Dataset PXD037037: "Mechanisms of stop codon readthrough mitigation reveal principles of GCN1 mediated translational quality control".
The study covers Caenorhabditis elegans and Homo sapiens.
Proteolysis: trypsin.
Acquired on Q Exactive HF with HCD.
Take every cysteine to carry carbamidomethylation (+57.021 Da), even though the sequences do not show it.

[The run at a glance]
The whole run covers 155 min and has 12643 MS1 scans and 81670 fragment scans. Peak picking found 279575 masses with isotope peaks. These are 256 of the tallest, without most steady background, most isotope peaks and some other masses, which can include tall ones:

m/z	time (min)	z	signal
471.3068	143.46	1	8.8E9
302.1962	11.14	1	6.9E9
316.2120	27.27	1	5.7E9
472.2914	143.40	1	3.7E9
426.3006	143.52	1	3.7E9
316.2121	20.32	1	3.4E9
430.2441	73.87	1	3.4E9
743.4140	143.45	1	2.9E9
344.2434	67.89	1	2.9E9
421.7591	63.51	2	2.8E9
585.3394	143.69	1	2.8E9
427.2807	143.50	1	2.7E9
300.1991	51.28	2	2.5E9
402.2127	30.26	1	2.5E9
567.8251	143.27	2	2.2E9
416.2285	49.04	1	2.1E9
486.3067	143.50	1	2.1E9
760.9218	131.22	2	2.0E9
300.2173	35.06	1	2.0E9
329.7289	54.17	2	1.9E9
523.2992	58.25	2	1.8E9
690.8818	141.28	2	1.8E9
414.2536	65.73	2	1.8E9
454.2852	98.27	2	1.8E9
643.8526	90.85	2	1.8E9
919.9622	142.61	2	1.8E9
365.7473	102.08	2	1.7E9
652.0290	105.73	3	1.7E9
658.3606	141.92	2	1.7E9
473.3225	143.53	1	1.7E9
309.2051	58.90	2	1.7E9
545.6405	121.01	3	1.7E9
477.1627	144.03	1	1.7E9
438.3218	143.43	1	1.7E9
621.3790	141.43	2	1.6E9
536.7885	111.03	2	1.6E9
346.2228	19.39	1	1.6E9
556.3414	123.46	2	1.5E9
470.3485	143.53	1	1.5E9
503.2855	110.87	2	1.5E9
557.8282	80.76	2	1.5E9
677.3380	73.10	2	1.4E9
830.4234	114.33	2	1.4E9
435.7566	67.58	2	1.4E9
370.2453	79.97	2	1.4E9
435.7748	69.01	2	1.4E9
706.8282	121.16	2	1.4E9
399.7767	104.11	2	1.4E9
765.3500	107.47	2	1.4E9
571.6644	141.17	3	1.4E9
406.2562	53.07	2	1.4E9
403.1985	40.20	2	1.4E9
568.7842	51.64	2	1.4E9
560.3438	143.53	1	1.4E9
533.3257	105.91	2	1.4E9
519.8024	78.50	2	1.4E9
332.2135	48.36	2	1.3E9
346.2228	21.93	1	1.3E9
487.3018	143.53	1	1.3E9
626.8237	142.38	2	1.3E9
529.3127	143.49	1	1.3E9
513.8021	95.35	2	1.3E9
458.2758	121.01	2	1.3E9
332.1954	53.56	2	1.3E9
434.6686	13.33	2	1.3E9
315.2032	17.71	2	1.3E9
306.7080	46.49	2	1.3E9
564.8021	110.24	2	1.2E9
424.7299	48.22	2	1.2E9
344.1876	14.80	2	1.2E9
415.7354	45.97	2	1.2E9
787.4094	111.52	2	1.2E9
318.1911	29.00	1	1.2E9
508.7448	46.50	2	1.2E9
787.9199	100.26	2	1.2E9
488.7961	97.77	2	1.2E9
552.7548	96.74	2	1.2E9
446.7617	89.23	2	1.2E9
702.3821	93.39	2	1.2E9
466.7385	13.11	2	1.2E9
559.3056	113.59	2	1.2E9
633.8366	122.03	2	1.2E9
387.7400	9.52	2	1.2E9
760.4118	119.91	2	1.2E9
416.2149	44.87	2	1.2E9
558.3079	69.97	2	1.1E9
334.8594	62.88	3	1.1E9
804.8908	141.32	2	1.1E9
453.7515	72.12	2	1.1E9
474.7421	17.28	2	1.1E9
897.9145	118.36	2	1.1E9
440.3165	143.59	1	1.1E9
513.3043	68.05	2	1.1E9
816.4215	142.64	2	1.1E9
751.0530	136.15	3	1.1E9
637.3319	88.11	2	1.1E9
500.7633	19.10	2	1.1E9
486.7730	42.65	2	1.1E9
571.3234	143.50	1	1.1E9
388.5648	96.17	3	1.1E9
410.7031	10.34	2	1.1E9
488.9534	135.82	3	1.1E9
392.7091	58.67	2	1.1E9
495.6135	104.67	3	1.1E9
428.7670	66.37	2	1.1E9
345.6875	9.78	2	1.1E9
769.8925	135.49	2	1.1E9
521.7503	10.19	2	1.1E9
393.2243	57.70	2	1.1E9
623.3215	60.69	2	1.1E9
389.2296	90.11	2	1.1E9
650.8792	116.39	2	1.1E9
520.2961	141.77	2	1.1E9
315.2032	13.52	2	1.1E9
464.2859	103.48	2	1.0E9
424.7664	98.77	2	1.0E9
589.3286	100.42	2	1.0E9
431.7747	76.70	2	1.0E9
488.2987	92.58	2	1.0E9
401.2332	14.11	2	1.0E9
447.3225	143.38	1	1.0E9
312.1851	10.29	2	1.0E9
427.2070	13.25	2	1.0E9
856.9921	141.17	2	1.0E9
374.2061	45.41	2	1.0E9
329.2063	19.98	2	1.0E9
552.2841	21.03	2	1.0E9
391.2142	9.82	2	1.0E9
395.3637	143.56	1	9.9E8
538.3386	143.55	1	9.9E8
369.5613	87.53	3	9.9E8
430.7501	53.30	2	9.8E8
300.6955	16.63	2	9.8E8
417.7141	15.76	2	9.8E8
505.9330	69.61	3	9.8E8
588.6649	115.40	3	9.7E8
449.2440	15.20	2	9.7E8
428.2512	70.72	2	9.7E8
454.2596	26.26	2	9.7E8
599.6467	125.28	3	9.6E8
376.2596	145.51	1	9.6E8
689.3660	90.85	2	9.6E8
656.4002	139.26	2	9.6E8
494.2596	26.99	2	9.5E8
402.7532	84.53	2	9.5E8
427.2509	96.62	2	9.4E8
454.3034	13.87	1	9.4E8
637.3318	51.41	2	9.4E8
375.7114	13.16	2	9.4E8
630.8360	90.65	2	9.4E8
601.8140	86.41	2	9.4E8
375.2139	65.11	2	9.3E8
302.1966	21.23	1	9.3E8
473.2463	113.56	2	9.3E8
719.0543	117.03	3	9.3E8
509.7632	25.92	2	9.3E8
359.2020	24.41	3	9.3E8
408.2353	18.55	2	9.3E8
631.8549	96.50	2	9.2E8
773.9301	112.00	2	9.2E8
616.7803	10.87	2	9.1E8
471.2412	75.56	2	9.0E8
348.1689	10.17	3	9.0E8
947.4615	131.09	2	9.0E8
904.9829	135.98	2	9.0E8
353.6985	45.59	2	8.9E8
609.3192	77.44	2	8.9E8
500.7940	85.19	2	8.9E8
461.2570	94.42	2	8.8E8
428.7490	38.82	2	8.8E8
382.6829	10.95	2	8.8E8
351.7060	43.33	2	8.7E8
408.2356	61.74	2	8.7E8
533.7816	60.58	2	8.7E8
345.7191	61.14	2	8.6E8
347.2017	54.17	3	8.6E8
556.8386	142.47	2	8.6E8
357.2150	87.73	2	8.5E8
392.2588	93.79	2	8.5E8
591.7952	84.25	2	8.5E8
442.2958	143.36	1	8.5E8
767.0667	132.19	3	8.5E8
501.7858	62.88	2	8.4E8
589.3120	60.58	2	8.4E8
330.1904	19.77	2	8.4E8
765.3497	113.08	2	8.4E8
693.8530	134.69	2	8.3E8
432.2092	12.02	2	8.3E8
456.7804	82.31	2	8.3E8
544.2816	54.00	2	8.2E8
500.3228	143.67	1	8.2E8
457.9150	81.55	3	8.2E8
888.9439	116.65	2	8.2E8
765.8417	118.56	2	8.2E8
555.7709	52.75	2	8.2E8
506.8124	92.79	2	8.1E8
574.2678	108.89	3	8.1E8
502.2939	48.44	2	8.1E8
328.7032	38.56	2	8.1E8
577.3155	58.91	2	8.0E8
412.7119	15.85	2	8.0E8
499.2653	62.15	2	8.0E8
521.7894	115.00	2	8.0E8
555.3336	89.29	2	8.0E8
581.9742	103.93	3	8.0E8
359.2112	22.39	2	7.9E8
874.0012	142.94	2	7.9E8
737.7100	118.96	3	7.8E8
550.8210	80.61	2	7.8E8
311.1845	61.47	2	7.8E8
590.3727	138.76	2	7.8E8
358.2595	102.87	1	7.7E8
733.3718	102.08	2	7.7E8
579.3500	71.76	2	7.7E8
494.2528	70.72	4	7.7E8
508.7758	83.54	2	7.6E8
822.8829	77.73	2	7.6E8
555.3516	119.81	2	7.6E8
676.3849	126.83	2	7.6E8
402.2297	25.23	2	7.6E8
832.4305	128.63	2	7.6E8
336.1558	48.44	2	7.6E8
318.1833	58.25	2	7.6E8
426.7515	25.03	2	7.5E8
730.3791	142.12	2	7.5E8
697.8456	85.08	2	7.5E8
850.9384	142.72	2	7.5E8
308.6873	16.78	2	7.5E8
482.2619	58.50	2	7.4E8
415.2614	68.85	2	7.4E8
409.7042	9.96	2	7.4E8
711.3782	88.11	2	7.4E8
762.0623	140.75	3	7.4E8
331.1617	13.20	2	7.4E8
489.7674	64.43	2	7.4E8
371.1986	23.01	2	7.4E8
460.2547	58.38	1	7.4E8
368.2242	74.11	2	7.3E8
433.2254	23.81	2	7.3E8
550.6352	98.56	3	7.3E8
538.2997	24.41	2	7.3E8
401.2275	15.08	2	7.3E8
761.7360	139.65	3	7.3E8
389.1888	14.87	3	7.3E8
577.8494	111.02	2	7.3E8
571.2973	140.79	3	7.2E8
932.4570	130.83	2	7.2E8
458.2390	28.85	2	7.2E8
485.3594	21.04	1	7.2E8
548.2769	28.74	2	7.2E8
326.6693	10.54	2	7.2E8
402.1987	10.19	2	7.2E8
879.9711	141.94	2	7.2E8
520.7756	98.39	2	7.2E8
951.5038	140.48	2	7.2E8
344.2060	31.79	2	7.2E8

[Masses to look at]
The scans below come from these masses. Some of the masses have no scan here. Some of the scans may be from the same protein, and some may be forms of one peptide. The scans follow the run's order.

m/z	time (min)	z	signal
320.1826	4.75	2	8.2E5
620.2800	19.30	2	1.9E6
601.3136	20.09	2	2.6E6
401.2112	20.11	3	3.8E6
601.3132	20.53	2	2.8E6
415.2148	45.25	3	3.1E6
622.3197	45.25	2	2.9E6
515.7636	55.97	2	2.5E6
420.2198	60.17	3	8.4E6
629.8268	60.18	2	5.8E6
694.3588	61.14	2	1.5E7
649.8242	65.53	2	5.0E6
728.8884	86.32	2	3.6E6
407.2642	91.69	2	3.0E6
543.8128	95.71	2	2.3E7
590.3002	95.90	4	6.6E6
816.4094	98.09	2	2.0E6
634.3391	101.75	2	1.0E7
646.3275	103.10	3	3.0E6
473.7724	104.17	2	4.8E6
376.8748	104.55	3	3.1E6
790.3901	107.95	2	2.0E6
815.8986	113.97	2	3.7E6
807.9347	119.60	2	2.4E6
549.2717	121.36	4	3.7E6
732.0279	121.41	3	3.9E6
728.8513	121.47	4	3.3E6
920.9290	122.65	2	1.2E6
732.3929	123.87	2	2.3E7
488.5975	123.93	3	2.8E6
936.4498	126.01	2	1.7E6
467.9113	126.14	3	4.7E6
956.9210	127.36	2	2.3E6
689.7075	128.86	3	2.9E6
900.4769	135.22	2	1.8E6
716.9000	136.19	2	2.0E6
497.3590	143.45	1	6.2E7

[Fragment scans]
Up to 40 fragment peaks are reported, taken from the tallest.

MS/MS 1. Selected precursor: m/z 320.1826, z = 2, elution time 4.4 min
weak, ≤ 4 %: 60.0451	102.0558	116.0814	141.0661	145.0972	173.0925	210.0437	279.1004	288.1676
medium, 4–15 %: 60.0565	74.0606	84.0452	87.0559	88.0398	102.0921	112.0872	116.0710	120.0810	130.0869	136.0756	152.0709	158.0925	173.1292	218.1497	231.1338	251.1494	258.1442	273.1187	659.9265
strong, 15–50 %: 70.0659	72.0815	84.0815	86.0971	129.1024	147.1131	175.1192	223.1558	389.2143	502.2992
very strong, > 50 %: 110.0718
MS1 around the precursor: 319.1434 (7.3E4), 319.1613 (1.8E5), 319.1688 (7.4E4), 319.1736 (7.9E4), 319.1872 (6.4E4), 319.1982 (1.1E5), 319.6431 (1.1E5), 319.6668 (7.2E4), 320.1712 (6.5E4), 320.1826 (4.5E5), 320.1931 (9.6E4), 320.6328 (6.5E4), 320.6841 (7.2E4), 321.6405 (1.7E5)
Fragment matches: nothing assigned
First choice: none found

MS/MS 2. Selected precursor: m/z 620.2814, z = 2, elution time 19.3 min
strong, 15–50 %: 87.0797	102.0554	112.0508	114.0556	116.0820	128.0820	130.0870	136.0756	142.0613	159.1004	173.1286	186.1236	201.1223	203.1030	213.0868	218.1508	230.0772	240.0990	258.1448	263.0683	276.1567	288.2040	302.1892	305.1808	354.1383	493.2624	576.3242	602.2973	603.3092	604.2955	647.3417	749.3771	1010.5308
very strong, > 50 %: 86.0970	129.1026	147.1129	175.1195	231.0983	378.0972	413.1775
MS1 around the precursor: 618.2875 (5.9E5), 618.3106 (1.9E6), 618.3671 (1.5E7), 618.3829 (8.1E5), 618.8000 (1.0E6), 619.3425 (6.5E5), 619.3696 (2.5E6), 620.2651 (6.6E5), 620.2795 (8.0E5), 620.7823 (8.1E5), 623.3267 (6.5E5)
Fragment matches: {"147.1129": "y1", "218.1508": "y2", "305.1808": "y3", "493.2624": "y5", "749.3771": "y7", "263.0683": "b2", "378.0972": "b3", "129.1026": "y1-H2O", "130.0870": "y1-NH3", "201.1223": "y2-NH3", "603.3092": "y6-H2O", "604.2955": "y6-NH3", "86.0970": "imm L/I"}
First choice: M[+15.9949]DDIQQSTSAK (confidence 99%)

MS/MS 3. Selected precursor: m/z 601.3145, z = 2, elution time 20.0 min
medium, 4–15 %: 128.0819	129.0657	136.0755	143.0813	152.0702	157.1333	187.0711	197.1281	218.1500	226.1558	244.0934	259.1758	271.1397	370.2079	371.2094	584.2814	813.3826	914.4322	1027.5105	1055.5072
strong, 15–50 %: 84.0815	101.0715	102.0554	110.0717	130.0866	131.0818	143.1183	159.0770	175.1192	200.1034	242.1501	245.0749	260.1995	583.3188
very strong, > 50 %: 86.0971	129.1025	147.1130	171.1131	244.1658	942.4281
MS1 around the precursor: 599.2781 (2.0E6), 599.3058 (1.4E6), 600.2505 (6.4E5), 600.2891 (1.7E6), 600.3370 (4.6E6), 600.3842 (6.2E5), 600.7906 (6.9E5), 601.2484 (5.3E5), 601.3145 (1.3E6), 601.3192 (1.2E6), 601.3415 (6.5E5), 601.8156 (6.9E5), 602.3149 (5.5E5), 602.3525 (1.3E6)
Fragment matches: {"147.1130": "y1", "260.1995": "y2", "129.0657": "b2", "813.3826": "b8", "942.4281": "b9", "1055.5072": "b10", "129.1025": "y1-H2O", "130.0866": "y1-NH3", "101.0715": "a2", "914.4322": "a9", "1027.5105": "a10", "84.0815": "imm K-NH3", "86.0971": "imm L/I", "102.0554": "imm E"}
First choice: GAVDRQEGEIK (confidence 90%)

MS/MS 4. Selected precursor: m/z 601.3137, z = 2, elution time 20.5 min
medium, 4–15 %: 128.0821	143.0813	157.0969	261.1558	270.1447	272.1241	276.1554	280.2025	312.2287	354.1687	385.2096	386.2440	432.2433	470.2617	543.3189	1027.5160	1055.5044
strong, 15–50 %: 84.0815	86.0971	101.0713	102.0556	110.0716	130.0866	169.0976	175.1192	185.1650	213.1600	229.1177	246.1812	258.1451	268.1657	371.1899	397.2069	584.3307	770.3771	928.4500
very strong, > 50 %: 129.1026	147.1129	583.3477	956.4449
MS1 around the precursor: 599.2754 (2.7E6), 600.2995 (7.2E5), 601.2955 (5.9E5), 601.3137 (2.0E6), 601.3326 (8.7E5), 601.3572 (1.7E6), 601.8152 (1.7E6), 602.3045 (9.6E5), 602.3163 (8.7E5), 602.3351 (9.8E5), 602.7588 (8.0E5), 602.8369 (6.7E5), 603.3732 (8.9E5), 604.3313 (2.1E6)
Fragment matches: {"147.1129": "y1", "246.1812": "y2", "432.2433": "y4", "157.0969": "b2", "371.1899": "b4", "770.3771": "b7", "956.4449": "b9", "1055.5044": "b10", "130.0866": "y1-NH3", "928.4500": "y8-H2O", "1027.5160": "y9-H2O", "129.1026": "a2", "229.1177": "internal EV", "84.0815": "imm K-NH3", "101.0713": "imm Q", "102.0556": "imm E"}
First choice: GVVDRQDGEVK (confidence 99%)

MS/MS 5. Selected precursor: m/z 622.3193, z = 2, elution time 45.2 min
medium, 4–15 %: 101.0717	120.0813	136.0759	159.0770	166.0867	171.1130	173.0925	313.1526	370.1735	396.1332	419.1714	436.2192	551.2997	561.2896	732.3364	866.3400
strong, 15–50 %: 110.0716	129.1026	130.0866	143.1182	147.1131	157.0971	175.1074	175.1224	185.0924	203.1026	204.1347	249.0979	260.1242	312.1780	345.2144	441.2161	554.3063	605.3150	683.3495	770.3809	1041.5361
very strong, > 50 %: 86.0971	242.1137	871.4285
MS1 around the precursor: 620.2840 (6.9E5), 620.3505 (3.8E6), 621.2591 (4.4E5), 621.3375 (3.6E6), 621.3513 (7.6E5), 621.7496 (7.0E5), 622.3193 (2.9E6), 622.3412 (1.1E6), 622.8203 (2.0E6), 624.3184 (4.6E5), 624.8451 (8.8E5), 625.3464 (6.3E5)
Fragment matches: {"175.1224": "y1", "312.1780": "y2", "441.2161": "y3", "554.3063": "y4", "683.3495": "y5", "770.3809": "y6", "871.4285": "y7", "436.2192": "y7++", "1041.5361": "y9", "203.1026": "b2", "260.1242": "b3", "561.2896": "b6", "185.0924": "b2-H2O", "242.1137": "b3-H2O", "175.1074": "a2", "143.1182": "internal GI-CO", "159.0770": "internal TG", "171.1130": "internal GI", "86.0971": "imm L/I", "110.0716": "imm H"}
First choice: TTGITSEIEHR (confidence 99%)

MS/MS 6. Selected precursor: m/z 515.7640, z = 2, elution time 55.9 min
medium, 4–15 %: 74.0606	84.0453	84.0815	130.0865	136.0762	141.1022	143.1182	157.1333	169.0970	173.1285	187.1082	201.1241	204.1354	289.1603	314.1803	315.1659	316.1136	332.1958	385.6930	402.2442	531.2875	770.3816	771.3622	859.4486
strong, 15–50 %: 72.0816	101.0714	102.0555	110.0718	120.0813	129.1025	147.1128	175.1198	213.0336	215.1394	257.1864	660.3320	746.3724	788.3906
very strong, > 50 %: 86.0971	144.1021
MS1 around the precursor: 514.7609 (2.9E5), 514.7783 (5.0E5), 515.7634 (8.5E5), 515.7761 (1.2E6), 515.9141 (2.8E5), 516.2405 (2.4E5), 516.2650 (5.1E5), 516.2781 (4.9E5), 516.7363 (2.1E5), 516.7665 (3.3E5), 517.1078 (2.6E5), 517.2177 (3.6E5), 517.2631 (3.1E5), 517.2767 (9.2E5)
Fragment matches: {"175.1198": "y1", "289.1603": "y2", "402.2442": "y3", "531.2875": "y4", "660.3320": "y5", "101.0714": "a1", "84.0453": "imm E-H2O", "86.0971": "imm L/I", "102.0555": "imm E"}
First choice: QELEELNR (confidence 95%)

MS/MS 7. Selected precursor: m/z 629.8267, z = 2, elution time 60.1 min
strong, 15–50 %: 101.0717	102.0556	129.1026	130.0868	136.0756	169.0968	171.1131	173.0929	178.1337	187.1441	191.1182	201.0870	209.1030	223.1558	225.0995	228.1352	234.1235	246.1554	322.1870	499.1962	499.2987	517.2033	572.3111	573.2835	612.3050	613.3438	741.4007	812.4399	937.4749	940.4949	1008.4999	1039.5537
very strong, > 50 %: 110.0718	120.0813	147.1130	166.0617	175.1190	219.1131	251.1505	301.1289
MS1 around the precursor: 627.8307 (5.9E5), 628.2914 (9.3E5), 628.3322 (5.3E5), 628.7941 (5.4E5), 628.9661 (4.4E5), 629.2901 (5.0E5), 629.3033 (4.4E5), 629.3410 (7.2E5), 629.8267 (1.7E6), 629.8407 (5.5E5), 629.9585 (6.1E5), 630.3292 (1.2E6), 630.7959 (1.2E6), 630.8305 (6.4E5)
Fragment matches: {"147.1130": "y1", "1008.4999": "y9", "573.2835": "y10++", "251.1505": "b2", "322.1870": "b3", "129.1026": "y1-H2O", "130.0868": "y1-NH3", "223.1558": "a2", "102.0556": "imm E", "110.0718": "imm H", "120.0813": "imm F"}
First choice: LHAAEDFNTLK (confidence 90%)

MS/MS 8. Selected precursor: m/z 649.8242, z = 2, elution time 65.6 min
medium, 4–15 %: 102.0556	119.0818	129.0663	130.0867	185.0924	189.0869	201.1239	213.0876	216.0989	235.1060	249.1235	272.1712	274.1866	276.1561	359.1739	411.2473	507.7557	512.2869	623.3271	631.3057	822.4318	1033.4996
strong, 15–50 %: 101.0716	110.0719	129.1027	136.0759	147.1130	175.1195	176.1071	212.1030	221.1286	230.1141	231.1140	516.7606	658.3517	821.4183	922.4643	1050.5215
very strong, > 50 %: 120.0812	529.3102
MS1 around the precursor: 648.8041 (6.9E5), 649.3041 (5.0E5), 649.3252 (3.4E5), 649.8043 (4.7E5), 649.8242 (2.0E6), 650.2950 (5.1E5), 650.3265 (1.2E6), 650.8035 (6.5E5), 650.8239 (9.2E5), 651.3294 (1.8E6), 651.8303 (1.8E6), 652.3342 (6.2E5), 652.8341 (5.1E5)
Fragment matches: {"175.1195": "y1", "529.3102": "y5", "658.3517": "y6", "821.4183": "y7", "922.4643": "y8", "1050.5215": "y9", "249.1235": "b2", "512.2869": "y5-NH3", "1033.4996": "y9-NH3", "516.7606": "y9-H2O++", "231.1140": "b2-H2O", "359.1739": "b3-H2O", "221.1286": "a2", "201.1239": "internal SI", "212.1030": "internal TQ-H2O", "230.1141": "internal TQ", "101.0716": "imm Q", "102.0556": "imm E", "120.0812": "imm F", "136.0759": "imm Y"}
First choice: FTQTYEPGSIR (confidence 99%)

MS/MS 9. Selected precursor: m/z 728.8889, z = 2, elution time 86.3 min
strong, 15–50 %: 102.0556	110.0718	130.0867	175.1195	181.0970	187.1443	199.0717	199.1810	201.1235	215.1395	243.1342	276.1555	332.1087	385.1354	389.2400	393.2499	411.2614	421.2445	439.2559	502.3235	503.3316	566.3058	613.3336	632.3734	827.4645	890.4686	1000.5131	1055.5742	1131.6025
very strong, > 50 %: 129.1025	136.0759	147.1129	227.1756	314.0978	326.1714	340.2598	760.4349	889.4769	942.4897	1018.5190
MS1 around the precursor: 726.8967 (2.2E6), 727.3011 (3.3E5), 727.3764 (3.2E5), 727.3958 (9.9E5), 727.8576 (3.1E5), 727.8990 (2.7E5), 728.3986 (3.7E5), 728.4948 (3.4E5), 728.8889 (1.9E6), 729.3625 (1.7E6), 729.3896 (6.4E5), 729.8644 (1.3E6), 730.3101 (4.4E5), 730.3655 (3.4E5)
Fragment matches: {"147.1129": "y1", "503.3316": "y4", "632.3734": "y5", "760.4349": "y6", "889.4769": "y7", "1018.5190": "y8", "1131.6025": "y9", "566.3058": "y9++", "326.1714": "b3", "439.2559": "b4", "129.1025": "y1-H2O", "130.0867": "y1-NH3", "1000.5131": "y8-H2O", "421.2445": "b4-H2O", "411.2614": "a4", "102.0556": "imm E"}
First choice: [-17.0265]-QLTLEEQESLRK (confidence 99%)
Probably co-isolated: ESDALDTLHDTIK (2+), giving b3 332.1087, y5 613.3336, y7 827.4645, y8 942.4897, y9 1055.5742

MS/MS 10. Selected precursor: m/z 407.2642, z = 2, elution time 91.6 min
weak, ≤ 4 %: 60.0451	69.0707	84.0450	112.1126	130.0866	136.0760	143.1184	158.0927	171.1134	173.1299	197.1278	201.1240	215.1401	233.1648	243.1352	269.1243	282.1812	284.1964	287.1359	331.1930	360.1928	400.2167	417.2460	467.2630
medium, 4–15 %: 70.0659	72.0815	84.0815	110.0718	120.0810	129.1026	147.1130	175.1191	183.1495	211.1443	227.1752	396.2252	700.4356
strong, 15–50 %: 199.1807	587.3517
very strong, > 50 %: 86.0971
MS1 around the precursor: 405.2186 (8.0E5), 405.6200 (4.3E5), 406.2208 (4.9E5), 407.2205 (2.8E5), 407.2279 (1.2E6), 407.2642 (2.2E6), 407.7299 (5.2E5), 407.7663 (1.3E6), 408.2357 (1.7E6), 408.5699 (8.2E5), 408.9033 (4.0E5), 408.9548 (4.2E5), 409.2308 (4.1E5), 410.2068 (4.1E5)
Fragment matches: {"175.1191": "y1", "417.2460": "y3", "587.3517": "y5", "700.4356": "y6", "227.1752": "b2", "284.1964": "b3", "158.0927": "y1-NH3", "287.1359": "y2-NH3", "400.2167": "y3-NH3", "199.1807": "a2", "143.1184": "internal IG-CO", "171.1134": "internal IG", "215.1401": "internal LE-CO", "243.1352": "internal LE", "84.0450": "imm E-H2O", "86.0971": "imm L/I"}
First choice: IIGLLER (confidence 95%)

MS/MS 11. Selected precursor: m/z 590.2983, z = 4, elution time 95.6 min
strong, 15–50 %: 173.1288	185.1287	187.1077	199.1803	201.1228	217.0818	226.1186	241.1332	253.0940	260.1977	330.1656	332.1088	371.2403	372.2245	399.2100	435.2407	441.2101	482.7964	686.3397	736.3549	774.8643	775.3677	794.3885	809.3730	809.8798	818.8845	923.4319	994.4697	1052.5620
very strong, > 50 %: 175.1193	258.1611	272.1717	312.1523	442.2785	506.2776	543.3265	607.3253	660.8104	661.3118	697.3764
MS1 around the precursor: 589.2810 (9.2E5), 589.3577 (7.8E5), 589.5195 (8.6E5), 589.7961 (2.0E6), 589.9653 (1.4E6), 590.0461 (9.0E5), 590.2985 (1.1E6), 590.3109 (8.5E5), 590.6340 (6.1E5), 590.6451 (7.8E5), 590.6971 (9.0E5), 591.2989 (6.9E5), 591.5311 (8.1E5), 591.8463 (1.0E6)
Fragment matches: {"175.1193": "y1", "435.2407": "y3", "506.2776": "y4", "607.3253": "y5", "660.8104": "b11++", "774.8643": "b13++", "371.2403": "y3-CH4SO", "442.2785": "y4-CH4SO", "543.3265": "y5-CH4SO", "809.3730": "b14-H2O++", "661.3118": "b11++ iso1", "775.3677": "b13++ iso1", "809.8798": "b14-H2O++ iso1"}
First choice: IFERDHGNVHDLDSLTALM[+15.9949]R via the M+3 peak (confidence 90%)

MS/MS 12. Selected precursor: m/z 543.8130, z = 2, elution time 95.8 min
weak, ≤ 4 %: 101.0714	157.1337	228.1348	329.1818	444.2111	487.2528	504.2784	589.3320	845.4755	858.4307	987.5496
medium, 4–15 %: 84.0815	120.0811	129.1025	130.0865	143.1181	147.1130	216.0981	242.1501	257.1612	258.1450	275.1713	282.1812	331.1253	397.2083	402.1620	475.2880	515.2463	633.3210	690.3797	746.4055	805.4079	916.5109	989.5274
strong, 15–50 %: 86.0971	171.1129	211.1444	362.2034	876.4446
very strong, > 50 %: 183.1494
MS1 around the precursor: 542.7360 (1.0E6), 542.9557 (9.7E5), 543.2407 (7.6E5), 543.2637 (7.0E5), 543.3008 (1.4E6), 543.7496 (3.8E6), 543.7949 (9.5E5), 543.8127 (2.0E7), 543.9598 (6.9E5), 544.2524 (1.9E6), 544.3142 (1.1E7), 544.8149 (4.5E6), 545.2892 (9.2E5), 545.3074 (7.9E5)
Fragment matches: {"504.2784": "y4", "633.3210": "y5", "746.4055": "y6", "845.4755": "y7", "916.5109": "y8", "987.5496": "y9", "171.1129": "b2", "242.1501": "b3", "487.2528": "y4-NH3", "143.1181": "a2", "86.0971": "imm L/I"}
First choice: VAAVIEELSR (confidence 99%)

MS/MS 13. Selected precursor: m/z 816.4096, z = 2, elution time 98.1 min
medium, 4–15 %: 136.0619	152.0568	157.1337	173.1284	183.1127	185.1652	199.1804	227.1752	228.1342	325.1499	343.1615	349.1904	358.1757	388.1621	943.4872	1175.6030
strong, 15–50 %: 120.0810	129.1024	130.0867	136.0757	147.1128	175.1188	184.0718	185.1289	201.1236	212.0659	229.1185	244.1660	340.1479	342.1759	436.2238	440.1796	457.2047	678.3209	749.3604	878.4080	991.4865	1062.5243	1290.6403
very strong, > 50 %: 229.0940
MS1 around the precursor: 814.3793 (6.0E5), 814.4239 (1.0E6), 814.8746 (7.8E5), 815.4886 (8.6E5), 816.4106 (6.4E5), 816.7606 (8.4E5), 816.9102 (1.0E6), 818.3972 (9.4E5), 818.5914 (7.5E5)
Fragment matches: {"147.1128": "y1", "349.1904": "y3", "436.2238": "y4", "678.3209": "y6", "749.3604": "y7", "878.4080": "y8", "991.4865": "y9", "1062.5243": "y10", "1175.6030": "y11", "1290.6403": "y12", "229.0940": "b2", "342.1759": "b3", "457.2047": "b4", "129.1024": "y1-H2O", "130.0867": "y1-NH3", "212.0659": "b2-NH3", "325.1499": "b3-NH3", "440.1796": "b4-NH3", "157.1337": "internal LA-CO", "185.1289": "internal LA", "201.1236": "internal ID-CO", "228.1342": "internal NI", "229.1185": "internal ID", "343.1615": "internal NID"}
First choice: NNIDLALEANQSAMK (confidence 99%)

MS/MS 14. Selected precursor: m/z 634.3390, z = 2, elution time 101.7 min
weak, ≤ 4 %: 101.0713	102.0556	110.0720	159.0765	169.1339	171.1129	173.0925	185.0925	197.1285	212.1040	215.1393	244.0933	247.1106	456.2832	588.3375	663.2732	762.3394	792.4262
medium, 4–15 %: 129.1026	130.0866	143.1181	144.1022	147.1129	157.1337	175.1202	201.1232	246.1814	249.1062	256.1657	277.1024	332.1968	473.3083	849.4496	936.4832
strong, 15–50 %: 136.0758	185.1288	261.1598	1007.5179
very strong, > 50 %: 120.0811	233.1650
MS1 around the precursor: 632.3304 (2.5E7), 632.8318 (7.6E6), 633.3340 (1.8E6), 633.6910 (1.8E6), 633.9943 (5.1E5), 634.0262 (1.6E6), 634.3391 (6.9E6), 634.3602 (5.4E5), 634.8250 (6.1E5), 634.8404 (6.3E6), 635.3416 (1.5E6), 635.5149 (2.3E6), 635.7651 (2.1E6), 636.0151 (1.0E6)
Fragment matches: {"147.1129": "y1", "246.1814": "y2", "473.3083": "y4", "588.3375": "y5", "792.4262": "y7", "849.4496": "y8", "936.4832": "y9", "1007.5179": "y10", "261.1598": "b2", "332.1968": "b3", "129.1026": "y1-H2O", "130.0866": "y1-NH3", "456.2832": "y4-NH3", "233.1650": "a2", "157.1337": "internal IA-CO", "159.0765": "internal AS", "185.1288": "internal IA", "244.0933": "internal DQ", "101.0713": "imm Q", "120.0811": "imm F"}
First choice: FIASGGFDQVVK (confidence 99%)

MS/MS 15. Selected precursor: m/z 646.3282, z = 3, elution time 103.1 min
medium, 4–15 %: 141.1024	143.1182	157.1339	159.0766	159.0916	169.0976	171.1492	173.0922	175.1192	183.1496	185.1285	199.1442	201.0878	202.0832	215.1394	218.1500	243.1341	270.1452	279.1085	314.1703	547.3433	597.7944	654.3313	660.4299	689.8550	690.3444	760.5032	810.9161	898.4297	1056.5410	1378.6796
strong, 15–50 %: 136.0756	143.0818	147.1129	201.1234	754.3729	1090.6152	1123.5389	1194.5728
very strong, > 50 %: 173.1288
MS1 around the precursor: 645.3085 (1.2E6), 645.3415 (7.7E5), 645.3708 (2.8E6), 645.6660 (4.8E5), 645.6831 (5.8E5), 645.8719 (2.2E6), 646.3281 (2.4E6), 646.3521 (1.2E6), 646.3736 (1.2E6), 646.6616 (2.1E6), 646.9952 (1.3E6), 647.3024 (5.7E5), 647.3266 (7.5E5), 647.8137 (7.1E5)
Fragment matches: {"147.1129": "y1", "218.1500": "y2", "1123.5389": "y9", "1194.5728": "y10", "597.7944": "y10++", "654.3313": "y11++", "689.8550": "y12++", "754.3729": "y13++", "810.9161": "y14++", "143.0818": "b2", "201.1234": "y2-NH3", "314.1703": "internal LEA", "136.0756": "imm Y"}
First choice: AASSLEALAEDENRYVAK (confidence 99%)

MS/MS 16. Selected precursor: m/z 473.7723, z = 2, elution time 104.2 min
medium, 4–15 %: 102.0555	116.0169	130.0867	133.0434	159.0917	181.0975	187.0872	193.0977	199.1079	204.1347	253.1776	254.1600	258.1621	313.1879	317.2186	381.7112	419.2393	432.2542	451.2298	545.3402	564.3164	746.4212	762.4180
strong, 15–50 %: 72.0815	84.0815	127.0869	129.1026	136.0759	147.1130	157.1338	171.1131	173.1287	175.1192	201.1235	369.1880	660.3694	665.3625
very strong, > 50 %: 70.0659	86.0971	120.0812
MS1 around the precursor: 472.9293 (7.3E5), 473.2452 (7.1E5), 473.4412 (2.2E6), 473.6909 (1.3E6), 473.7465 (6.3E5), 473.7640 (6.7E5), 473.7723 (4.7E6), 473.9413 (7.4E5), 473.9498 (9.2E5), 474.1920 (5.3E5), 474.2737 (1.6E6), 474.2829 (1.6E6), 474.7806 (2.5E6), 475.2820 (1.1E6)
Fragment matches: {"175.1192": "y1", "451.2298": "y3", "564.3164": "y4", "665.3625": "y5", "762.4180": "y6", "381.7112": "y6++", "157.1338": "a2", "171.1131": "internal PT-CO", "181.0975": "internal PT-H2O", "199.1079": "internal PT", "70.0659": "imm P", "86.0971": "imm L/I", "102.0555": "imm E", "120.0812": "imm F"}
First choice: AIPTLFER (confidence 90%)

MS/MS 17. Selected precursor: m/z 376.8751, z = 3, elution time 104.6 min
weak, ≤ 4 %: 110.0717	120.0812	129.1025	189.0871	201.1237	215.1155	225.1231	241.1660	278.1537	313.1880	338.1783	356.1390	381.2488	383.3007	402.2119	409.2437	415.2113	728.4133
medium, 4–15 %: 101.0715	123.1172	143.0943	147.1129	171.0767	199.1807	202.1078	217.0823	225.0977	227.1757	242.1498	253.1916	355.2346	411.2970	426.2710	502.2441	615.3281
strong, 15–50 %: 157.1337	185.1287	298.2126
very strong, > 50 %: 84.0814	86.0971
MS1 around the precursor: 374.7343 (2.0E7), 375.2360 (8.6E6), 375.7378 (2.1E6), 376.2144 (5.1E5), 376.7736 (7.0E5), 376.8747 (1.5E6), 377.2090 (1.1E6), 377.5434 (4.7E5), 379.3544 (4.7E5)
Fragment matches: {"147.1129": "y1", "278.1537": "y2", "415.2113": "y3", "502.2441": "y4", "615.3281": "y5", "728.4133": "y6", "185.1287": "b2", "129.1025": "y1-H2O", "157.1337": "a2", "356.1390": "internal SHM", "84.0814": "imm K-NH3", "86.0971": "imm L/I", "110.0717": "imm H"}
First choice: AITDIISHMK (confidence 99%)

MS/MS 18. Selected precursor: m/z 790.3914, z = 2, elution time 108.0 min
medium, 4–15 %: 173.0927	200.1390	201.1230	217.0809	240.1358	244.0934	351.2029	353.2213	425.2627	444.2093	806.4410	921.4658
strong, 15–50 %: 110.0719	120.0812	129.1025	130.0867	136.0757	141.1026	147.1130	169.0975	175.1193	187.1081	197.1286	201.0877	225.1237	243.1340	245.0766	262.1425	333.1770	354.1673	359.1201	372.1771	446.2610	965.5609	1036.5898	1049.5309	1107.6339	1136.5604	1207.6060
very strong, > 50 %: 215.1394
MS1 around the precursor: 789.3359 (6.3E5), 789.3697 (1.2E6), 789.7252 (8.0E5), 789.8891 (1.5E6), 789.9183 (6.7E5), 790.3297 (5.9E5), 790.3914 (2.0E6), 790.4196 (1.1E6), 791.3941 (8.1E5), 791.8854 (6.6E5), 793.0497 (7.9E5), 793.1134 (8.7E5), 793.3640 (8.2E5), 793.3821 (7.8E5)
Fragment matches: {"147.1130": "y1", "262.1425": "y2", "333.1770": "y3", "446.2610": "y4", "806.4410": "y7", "921.4658": "y8", "1049.5309": "y10", "1136.5604": "y11", "1207.6060": "y12", "243.1340": "b2", "372.1771": "b3", "129.1025": "y1-H2O", "130.0867": "y1-NH3", "225.1237": "b2-H2O", "354.1673": "b3-H2O", "215.1394": "a2", "173.0927": "internal EA-CO", "201.0877": "internal EA", "244.0934": "internal GAD", "120.0812": "imm F"}
First choice: ELEASGADFNVIADK via the M+1 peak (confidence 99%)

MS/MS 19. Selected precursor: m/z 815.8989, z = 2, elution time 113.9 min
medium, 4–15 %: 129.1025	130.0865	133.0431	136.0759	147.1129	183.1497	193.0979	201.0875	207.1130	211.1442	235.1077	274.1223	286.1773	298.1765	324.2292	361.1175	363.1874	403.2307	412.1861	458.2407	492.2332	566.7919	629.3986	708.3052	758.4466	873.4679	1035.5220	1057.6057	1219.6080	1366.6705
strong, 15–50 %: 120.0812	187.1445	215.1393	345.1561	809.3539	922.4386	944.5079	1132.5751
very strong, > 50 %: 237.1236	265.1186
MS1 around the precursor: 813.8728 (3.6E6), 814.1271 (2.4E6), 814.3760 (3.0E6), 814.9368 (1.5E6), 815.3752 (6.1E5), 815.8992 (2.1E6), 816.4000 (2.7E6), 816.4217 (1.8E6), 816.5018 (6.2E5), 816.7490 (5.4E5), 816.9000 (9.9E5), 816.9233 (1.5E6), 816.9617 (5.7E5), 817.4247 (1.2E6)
Fragment matches: {"147.1129": "y1", "363.1874": "y3", "492.2332": "y4", "708.3052": "y6", "809.3539": "y7", "922.4386": "y8", "1035.5220": "y9", "1132.5751": "y10", "566.7919": "y10++", "1219.6080": "y11", "1366.6705": "y12", "265.1186": "b2", "412.1861": "b3", "129.1025": "y1-H2O", "130.0865": "y1-NH3", "237.1236": "a2", "183.1497": "internal PL-CO", "207.1130": "internal FS-CO", "211.1442": "internal PL", "235.1077": "internal FS", "298.1765": "internal SPL", "324.2292": "internal PLL", "120.0812": "imm F", "136.0759": "imm Y"}
First choice: TYFSPLLTSEESEK (confidence 99%)
Probably co-isolated: TIAECLADELINAAK (2+), giving b2 215.1393, b3 286.1773, y4 403.2307, y6 629.3986, y7 758.4466, y8 873.4679, y9 944.5079

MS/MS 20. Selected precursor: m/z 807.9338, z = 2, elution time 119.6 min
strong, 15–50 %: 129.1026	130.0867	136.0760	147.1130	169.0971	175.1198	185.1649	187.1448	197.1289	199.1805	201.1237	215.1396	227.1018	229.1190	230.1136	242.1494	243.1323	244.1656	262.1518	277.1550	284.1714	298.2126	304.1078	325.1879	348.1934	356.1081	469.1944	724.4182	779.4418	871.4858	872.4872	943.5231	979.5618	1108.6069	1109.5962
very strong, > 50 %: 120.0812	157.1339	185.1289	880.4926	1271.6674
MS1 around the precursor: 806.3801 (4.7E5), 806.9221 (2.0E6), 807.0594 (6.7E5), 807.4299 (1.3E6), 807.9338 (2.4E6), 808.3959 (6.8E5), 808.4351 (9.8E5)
Fragment matches: {"175.1198": "y1", "262.1518": "y2", "779.4418": "y6", "880.4926": "y7", "979.5618": "y8", "1108.6069": "y9", "1271.6674": "y10", "215.1396": "b2", "197.1289": "b2-H2O", "325.1879": "b3-H2O", "187.1448": "a2", "136.0760": "imm Y"}
First choice: ITQYEVTYQLISR via the M+1 peak (confidence 99%)

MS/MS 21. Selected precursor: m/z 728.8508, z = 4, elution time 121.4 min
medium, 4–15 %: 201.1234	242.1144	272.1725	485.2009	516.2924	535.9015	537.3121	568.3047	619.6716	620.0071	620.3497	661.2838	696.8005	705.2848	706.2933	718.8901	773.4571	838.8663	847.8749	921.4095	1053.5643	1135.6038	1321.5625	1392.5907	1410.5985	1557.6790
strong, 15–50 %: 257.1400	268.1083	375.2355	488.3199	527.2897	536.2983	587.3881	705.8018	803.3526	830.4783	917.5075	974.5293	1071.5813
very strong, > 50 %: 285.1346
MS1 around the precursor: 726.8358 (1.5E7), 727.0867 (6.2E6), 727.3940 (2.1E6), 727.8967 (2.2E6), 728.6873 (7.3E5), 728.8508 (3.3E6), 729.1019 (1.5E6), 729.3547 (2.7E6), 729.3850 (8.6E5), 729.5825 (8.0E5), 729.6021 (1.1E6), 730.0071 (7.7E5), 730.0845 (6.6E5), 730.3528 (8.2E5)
Fragment matches: {"375.2355": "y3", "488.3199": "y4", "587.3881": "y5", "773.4571": "y7", "830.4783": "y8", "917.5075": "y9", "974.5293": "y10", "1071.5813": "y11", "536.2983": "y11++", "285.1346": "b2", "705.2848": "b12++", "847.8749": "b15++", "921.4095": "b16++", "1053.5643": "y11-H2O", "527.2897": "y11-H2O++", "803.3526": "b14-H2O++", "838.8663": "b15-H2O++", "257.1400": "a2", "201.1234": "internal LS", "242.1144": "internal PGS", "485.2009": "internal PGSGGE"}
First choice: FHPEDTHMYHGGITAFPGSGGEVLSLR (confidence 90%)

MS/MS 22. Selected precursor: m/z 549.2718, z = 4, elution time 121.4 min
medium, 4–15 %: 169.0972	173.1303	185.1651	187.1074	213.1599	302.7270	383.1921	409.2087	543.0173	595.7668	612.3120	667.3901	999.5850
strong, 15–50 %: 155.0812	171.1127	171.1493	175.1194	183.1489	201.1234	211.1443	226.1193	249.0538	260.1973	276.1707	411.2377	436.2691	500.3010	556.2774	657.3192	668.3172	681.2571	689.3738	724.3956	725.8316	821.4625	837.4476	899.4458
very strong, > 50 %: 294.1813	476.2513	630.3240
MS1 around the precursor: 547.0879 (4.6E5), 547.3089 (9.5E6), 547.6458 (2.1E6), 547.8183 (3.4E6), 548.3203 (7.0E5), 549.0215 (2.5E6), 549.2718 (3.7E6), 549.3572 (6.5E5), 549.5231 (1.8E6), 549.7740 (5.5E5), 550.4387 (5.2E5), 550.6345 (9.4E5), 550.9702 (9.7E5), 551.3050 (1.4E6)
Fragment matches: {"294.1813": "y2", "409.2087": "y3", "556.2774": "y4", "657.3192": "y5", "899.4458": "y7", "668.3172": "y11++", "725.8316": "y12++", "276.1707": "b2", "476.2513": "b4", "630.3240": "b6", "612.3120": "b6-H2O", "226.1193": "internal APG", "383.1921": "internal PGLD"}
First choice: KFEAPGLDGNQHEITFDFK via the M+1 peak (confidence 99%)

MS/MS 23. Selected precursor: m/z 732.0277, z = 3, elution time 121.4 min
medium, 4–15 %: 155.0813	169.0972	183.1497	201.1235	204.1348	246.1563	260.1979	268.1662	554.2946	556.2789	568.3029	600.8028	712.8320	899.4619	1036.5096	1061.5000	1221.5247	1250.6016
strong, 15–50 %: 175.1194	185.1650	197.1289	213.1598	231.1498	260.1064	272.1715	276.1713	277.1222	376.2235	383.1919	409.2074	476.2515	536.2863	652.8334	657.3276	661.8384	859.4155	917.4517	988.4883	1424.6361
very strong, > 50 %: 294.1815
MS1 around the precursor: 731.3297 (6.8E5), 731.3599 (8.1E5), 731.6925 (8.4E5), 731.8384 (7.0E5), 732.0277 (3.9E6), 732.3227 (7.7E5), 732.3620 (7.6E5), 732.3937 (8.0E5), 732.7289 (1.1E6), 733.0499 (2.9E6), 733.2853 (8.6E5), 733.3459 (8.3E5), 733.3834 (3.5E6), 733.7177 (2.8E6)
Fragment matches: {"294.1815": "y2", "409.2074": "y3", "556.2789": "y4", "657.3276": "y5", "899.4619": "y7", "1036.5096": "y8", "859.4155": "y15++", "276.1713": "b2", "476.2515": "b4", "268.1662": "internal PGL", "383.1919": "internal PGLD"}
First choice: KFEAPGLDGNQHEITFDFK via the M+1 peak (confidence 90%)

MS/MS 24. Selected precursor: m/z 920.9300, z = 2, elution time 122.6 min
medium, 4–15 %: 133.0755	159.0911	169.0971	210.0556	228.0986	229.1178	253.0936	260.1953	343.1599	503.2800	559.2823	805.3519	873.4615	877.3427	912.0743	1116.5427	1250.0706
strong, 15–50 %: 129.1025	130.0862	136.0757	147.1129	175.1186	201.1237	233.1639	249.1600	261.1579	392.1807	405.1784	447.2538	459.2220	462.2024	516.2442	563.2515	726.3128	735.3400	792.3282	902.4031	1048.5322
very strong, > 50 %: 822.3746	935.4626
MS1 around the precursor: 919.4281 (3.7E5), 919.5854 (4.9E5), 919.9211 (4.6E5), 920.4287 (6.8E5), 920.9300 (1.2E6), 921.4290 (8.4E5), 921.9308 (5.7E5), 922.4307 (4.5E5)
Fragment matches: {"147.1129": "y1", "260.1953": "y2", "503.2800": "y4", "873.4615": "y7", "1116.5427": "y9", "392.1807": "b3", "129.1025": "y1-H2O", "130.0862": "y1-NH3", "249.1600": "a2", "136.0757": "imm Y", "159.0911": "imm W"}
First choice: YLDWM[+15.9949]NEEQLNELK (confidence 90%)

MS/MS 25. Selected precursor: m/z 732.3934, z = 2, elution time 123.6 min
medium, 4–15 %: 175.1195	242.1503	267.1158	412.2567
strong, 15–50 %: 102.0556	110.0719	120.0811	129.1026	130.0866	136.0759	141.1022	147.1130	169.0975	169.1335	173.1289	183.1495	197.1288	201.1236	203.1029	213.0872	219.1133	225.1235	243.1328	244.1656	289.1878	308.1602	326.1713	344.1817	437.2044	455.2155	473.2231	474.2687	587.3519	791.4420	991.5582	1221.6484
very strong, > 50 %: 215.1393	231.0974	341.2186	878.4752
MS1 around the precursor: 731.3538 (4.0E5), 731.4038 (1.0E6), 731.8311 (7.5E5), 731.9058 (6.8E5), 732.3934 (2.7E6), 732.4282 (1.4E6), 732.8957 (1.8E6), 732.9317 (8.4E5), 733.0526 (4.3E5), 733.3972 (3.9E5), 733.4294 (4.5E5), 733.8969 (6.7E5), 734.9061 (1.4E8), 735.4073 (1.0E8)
Fragment matches: {"147.1130": "y1", "289.1878": "y3", "474.2687": "y5", "587.3519": "y6", "791.4420": "y8", "878.4752": "y9", "991.5582": "y10", "1221.6484": "y12", "243.1328": "b2", "344.1817": "b3", "473.2231": "b4", "129.1026": "y1-H2O", "130.0866": "y1-NH3", "201.1236": "y2-NH3", "225.1235": "b2-H2O", "326.1713": "b3-H2O", "455.2155": "b4-H2O", "102.0556": "a1", "215.1393": "a2", "203.1029": "internal TE-CO", "213.0872": "internal TE-H2O", "231.0974": "internal TE", "120.0811": "imm F"}
First choice: EITEISGFIGQAAK (confidence 99%)

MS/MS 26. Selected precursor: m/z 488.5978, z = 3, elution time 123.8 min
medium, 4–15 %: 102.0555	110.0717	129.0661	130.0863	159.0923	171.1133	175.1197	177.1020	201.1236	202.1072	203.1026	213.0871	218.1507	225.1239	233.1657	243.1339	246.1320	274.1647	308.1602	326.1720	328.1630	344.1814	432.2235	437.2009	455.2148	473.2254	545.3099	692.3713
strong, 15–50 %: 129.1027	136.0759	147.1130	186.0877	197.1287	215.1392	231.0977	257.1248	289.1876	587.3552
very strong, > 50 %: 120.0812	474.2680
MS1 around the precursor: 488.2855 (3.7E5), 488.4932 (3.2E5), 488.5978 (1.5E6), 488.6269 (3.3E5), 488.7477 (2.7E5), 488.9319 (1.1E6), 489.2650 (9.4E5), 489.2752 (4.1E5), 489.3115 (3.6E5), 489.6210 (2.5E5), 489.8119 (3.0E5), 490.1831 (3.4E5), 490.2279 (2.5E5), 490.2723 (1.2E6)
Same neutral mass as scan 25, in a different charge state and at about the same time. The peaks in common include scan 25's b2, b3, b4, y1, y3, y5 and y6.
Fragment matches: {"147.1130": "y1", "218.1507": "y2", "289.1876": "y3", "474.2680": "y5", "587.3552": "y6", "243.1339": "b2", "344.1814": "b3", "473.2254": "b4", "129.1027": "y1-H2O", "130.0863": "y1-NH3", "201.1236": "y2-NH3", "225.1239": "b2-H2O", "326.1720": "b3-H2O", "455.2148": "b4-H2O", "102.0555": "a1", "215.1392": "a2", "171.1133": "internal IG", "186.0877": "internal GQ", "203.1026": "internal TE-CO", "213.0871": "internal TE-H2O", "231.0977": "internal TE", "257.1248": "internal GQA", "328.1630": "internal GQAA", "120.0812": "imm F"}
First choice: EITEISGFIGQAAK (confidence 99%)

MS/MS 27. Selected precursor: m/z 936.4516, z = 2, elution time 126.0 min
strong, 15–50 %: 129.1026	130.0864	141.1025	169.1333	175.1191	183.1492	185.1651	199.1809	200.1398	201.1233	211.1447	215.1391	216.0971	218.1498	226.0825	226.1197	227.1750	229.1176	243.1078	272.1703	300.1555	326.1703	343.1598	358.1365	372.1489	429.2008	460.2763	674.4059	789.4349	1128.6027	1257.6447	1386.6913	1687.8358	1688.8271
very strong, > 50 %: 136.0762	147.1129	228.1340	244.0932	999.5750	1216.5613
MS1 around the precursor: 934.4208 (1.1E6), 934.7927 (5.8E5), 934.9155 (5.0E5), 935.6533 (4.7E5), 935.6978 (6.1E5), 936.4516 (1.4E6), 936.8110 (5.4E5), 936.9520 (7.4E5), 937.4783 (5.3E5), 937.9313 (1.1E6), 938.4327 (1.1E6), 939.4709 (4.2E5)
Fragment matches: {"147.1129": "y1", "218.1498": "y2", "460.2763": "y4", "674.4059": "y6", "789.4349": "y7", "999.5750": "y9", "1128.6027": "y10", "1257.6447": "y11", "1386.6913": "y12", "244.0932": "b2", "358.1365": "b3", "129.1026": "y1-H2O", "130.0864": "y1-NH3", "200.1398": "y2-H2O", "201.1233": "y2-NH3", "226.0825": "b2-H2O", "216.0971": "a2", "183.1492": "internal PI-CO", "199.1809": "internal LL-CO", "211.1447": "internal PI", "215.1391": "internal TL", "227.1750": "internal LL", "229.1176": "internal ID", "243.1078": "internal NQ", "326.1703": "internal PID", "372.1489": "internal ENQ"}
First choice: NENQEEEPIDTLLEAK (confidence 99%)

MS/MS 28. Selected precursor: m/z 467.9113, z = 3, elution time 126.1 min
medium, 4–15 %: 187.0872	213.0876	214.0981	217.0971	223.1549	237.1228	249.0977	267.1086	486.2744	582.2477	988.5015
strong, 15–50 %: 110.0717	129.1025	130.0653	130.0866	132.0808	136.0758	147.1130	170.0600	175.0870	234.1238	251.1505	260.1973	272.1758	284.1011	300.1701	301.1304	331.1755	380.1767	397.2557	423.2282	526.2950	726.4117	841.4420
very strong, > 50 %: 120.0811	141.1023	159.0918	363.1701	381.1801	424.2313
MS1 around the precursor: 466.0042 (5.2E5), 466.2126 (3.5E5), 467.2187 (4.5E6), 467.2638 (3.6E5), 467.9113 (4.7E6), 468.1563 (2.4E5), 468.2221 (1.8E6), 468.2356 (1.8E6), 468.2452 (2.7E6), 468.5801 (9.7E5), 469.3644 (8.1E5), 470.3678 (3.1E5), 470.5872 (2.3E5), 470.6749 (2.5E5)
Fragment matches: {"147.1130": "y1", "260.1973": "y2", "397.2557": "y3", "526.2950": "y4", "726.4117": "y6", "841.4420": "y7", "988.5015": "y8", "300.1701": "b2", "129.1025": "y1-H2O", "130.0866": "y1-NH3", "272.1758": "a2", "110.0717": "imm H", "120.0811": "imm F", "159.0918": "imm W"}
First choice: IWNFDSLEHIK (confidence 98%)

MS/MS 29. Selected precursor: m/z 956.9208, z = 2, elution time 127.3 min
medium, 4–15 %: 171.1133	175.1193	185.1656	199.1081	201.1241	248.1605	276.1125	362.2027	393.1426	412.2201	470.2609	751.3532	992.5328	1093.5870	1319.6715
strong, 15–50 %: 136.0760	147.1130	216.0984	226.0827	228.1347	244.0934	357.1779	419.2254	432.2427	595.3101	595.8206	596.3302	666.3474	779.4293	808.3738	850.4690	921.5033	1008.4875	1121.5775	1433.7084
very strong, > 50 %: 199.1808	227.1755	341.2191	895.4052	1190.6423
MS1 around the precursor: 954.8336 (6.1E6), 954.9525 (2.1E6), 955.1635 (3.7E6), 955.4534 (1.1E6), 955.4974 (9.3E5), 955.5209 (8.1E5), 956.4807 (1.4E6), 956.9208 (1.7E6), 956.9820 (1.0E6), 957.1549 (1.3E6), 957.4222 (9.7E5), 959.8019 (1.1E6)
Fragment matches: nothing assigned
First choice: no reliable match

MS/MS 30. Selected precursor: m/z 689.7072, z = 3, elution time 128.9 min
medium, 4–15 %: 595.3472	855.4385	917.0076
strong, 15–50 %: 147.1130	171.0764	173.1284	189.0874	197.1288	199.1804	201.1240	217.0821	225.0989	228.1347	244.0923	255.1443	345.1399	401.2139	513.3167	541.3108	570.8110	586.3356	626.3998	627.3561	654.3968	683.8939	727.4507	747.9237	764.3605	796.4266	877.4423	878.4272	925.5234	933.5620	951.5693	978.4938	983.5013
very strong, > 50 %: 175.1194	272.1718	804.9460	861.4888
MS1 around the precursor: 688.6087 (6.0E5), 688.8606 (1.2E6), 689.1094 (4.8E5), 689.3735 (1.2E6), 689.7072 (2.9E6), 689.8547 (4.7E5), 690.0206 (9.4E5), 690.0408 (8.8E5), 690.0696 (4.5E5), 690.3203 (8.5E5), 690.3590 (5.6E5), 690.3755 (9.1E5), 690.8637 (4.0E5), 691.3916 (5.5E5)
Fragment matches: {"175.1194": "y1", "513.3167": "y5", "626.3998": "y6", "570.8110": "y10++", "627.3561": "y11++", "683.8939": "y12++", "747.9237": "y13++", "804.9460": "y14++", "861.4888": "y15++", "925.5234": "y16++", "217.0821": "b2", "345.1399": "b3", "796.4266": "y14-NH3++", "917.0076": "y16-NH3++", "189.0874": "a2", "228.1347": "internal LN", "244.0923": "internal DQ"}
First choice: TDQLNQLIERNDLPGALR via the M+1 peak (confidence 99%)

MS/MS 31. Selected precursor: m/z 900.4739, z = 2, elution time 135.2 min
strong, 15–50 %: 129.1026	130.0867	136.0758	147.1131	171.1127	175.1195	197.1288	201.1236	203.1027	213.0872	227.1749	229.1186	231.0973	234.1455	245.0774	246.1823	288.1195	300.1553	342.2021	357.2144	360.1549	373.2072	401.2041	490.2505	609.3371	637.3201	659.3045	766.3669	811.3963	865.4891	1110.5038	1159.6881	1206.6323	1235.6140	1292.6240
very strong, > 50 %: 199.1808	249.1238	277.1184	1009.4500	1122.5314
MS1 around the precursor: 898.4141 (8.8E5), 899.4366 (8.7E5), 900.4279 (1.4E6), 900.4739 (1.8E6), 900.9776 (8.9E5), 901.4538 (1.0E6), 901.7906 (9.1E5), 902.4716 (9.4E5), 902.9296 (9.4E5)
Fragment matches: {"147.1131": "y1", "234.1455": "y2", "227.1749": "b2", "129.1026": "y1-H2O", "130.0867": "y1-NH3", "199.1808": "a2"}
First choice: IIANEDNQDLVDLISK (confidence 60%)
Probably co-isolated: FETEGLIGADEFDEVK (2+), giving y2 246.1823, b2 277.1184, y4 490.2505, y5 637.3201, y6 766.3669, y9 1009.4500, y10 1122.5314, y11 1235.6140

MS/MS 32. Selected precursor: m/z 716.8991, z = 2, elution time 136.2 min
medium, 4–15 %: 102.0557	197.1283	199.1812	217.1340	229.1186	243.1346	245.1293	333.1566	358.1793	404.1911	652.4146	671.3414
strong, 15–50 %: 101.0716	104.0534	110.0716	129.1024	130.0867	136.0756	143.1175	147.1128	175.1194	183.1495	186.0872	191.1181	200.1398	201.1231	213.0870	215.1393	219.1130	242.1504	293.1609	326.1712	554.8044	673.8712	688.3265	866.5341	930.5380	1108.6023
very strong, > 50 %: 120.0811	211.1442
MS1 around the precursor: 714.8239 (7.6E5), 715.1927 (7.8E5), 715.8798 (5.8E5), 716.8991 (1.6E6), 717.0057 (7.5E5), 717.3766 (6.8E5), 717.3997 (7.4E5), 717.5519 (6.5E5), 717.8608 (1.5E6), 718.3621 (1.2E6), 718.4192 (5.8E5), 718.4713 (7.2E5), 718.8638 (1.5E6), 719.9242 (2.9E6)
Fragment matches: {"147.1128": "y1", "930.5380": "y8", "219.1130": "b2", "404.1911": "b4", "129.1024": "y1-H2O", "130.0867": "y1-NH3", "866.5341": "y8-CH4SO", "191.1181": "a2", "333.1566": "internal FGQ", "358.1793": "internal PIM[+15.9949]", "671.3414": "internal PIM[+15.9949]IEA", "101.0716": "imm Q", "102.0557": "imm E", "104.0534": "imm M", "120.0811": "imm F"}
First choice: AFGQVPIM[+15.9949]IEAIK (confidence 90%)

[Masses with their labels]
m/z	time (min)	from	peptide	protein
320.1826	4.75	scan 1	not assigned	-
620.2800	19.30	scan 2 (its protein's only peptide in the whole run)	M[+15.9949]DDIQQSTSAK	sna-2 (rests on one peptide)
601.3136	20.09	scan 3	GAVDRQEGEIK	npa-1
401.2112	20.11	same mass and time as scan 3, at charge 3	GAVDRQEGEIK	npa-1
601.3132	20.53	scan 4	GVVDRQDGEVK	npa-1
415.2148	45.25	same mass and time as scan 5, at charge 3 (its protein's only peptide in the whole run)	TTGITSEIEHR	hpo-34 (rests on one peptide)
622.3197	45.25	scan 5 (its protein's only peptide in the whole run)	TTGITSEIEHR	hpo-34 (rests on one peptide)
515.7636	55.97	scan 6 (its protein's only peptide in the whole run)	QELEELNR	ORAI3 (or a close relative) (rests on one peptide)
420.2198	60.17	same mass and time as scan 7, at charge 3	LHAAEDFNTLK	npa-1
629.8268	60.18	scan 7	LHAAEDFNTLK	npa-1
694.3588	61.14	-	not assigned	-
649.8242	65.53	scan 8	FTQTYEPGSIR	cpt-5
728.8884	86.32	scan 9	[-17.0265]-QLTLEEQESLRK	mrpl-50
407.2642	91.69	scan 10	IIGLLER	mma-1
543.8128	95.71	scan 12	VAAVIEELSR	K Homology domain-containing protein (Q8MXD9)
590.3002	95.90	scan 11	IFERDHGNVHDLDSLTALM[+15.9949]R via the M+3 peak	F09B12.3
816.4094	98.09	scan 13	NNIDLALEANQSAMK	pqn-87
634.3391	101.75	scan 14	FIASGGFDQVVK	WD_REPEATS_REGION domain-containing protein (A9D0C6)
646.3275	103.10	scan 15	AASSLEALAEDENRYVAK	ttc-4
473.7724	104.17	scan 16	AIPTLFER	-
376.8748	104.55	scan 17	AITDIISHMK	mma-1
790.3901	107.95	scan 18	ELEASGADFNVIADK via the M+1 peak	npa-1
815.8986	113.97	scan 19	TYFSPLLTSEESEK	npa-1
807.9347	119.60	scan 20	ITQYEVTYQLISR via the M+1 peak	let-805
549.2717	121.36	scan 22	KFEAPGLDGNQHEITFDFK via the M+1 peak	lbp-4
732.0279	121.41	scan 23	KFEAPGLDGNQHEITFDFK via the M+1 peak	lbp-4
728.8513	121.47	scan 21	FHPEDTHMYHGGITAFPGSGGEVLSLR	mrpl-50
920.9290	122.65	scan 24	YLDWM[+15.9949]NEEQLNELK	npa-1
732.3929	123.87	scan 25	EITEISGFIGQAAK	F09B12.3
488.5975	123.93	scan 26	EITEISGFIGQAAK	F09B12.3
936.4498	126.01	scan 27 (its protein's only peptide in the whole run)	NENQEEEPIDTLLEAK	acbp-5 (rests on one peptide)
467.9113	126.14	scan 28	IWNFDSLEHIK	WD_REPEATS_REGION domain-containing protein (A9D0C6)
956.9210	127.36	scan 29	not assigned	-
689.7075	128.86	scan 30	TDQLNQLIERNDLPGALR via the M+1 peak	mma-1
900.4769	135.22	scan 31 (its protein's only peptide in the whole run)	IIANEDNQDLVDLISK (uncertain)	mip-2, if the peptide is right (rests on one peptide)
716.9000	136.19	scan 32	AFGQVPIM[+15.9949]IEAIK	mma-1
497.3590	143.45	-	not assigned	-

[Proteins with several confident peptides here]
- Scans 3, 4, 7, 18, 19 and 24: 6 peptides of Nematode polyprotein allergen related, post-translationnally cleaved, the diverse 14.5 kDa cleavage products bind lipids and retinol (164.6 kD) (Npa-1) (npa-1, G5EF32). These scans cover residues 240-250, 955-968, 987-997, 1183-1197, 1240-1250 and 1304-1317 of its 1440 residues.
- Scans 9 and 21: 2 peptides of Large ribosomal subunit protein mL50 (mrpl-50, Q22623). These scans cover residues 31-42 and 198-224 of its 285 residues.
- Scans 10, 17, 30 and 32: 4 peptides of Leucine-rich PPR motif-containing protein, mitochondrial (mma-1, Q17974). These scans cover residues 105-111, 215-224, 871-888 and 900-912 of its 1058 residues.
- Scans 11, 25 and 26: 2 peptides of Putative phospholipase B-like 2 (F09B12.3, O62146). These scans cover residues 421-434 and 449-468 of its 582 residues.
- Scans 14 and 28: 2 peptides of WD_REPEATS_REGION domain-containing protein (CELE_T02H6.1, A9D0C6). These scans cover residues 210-232 of its 518 residues.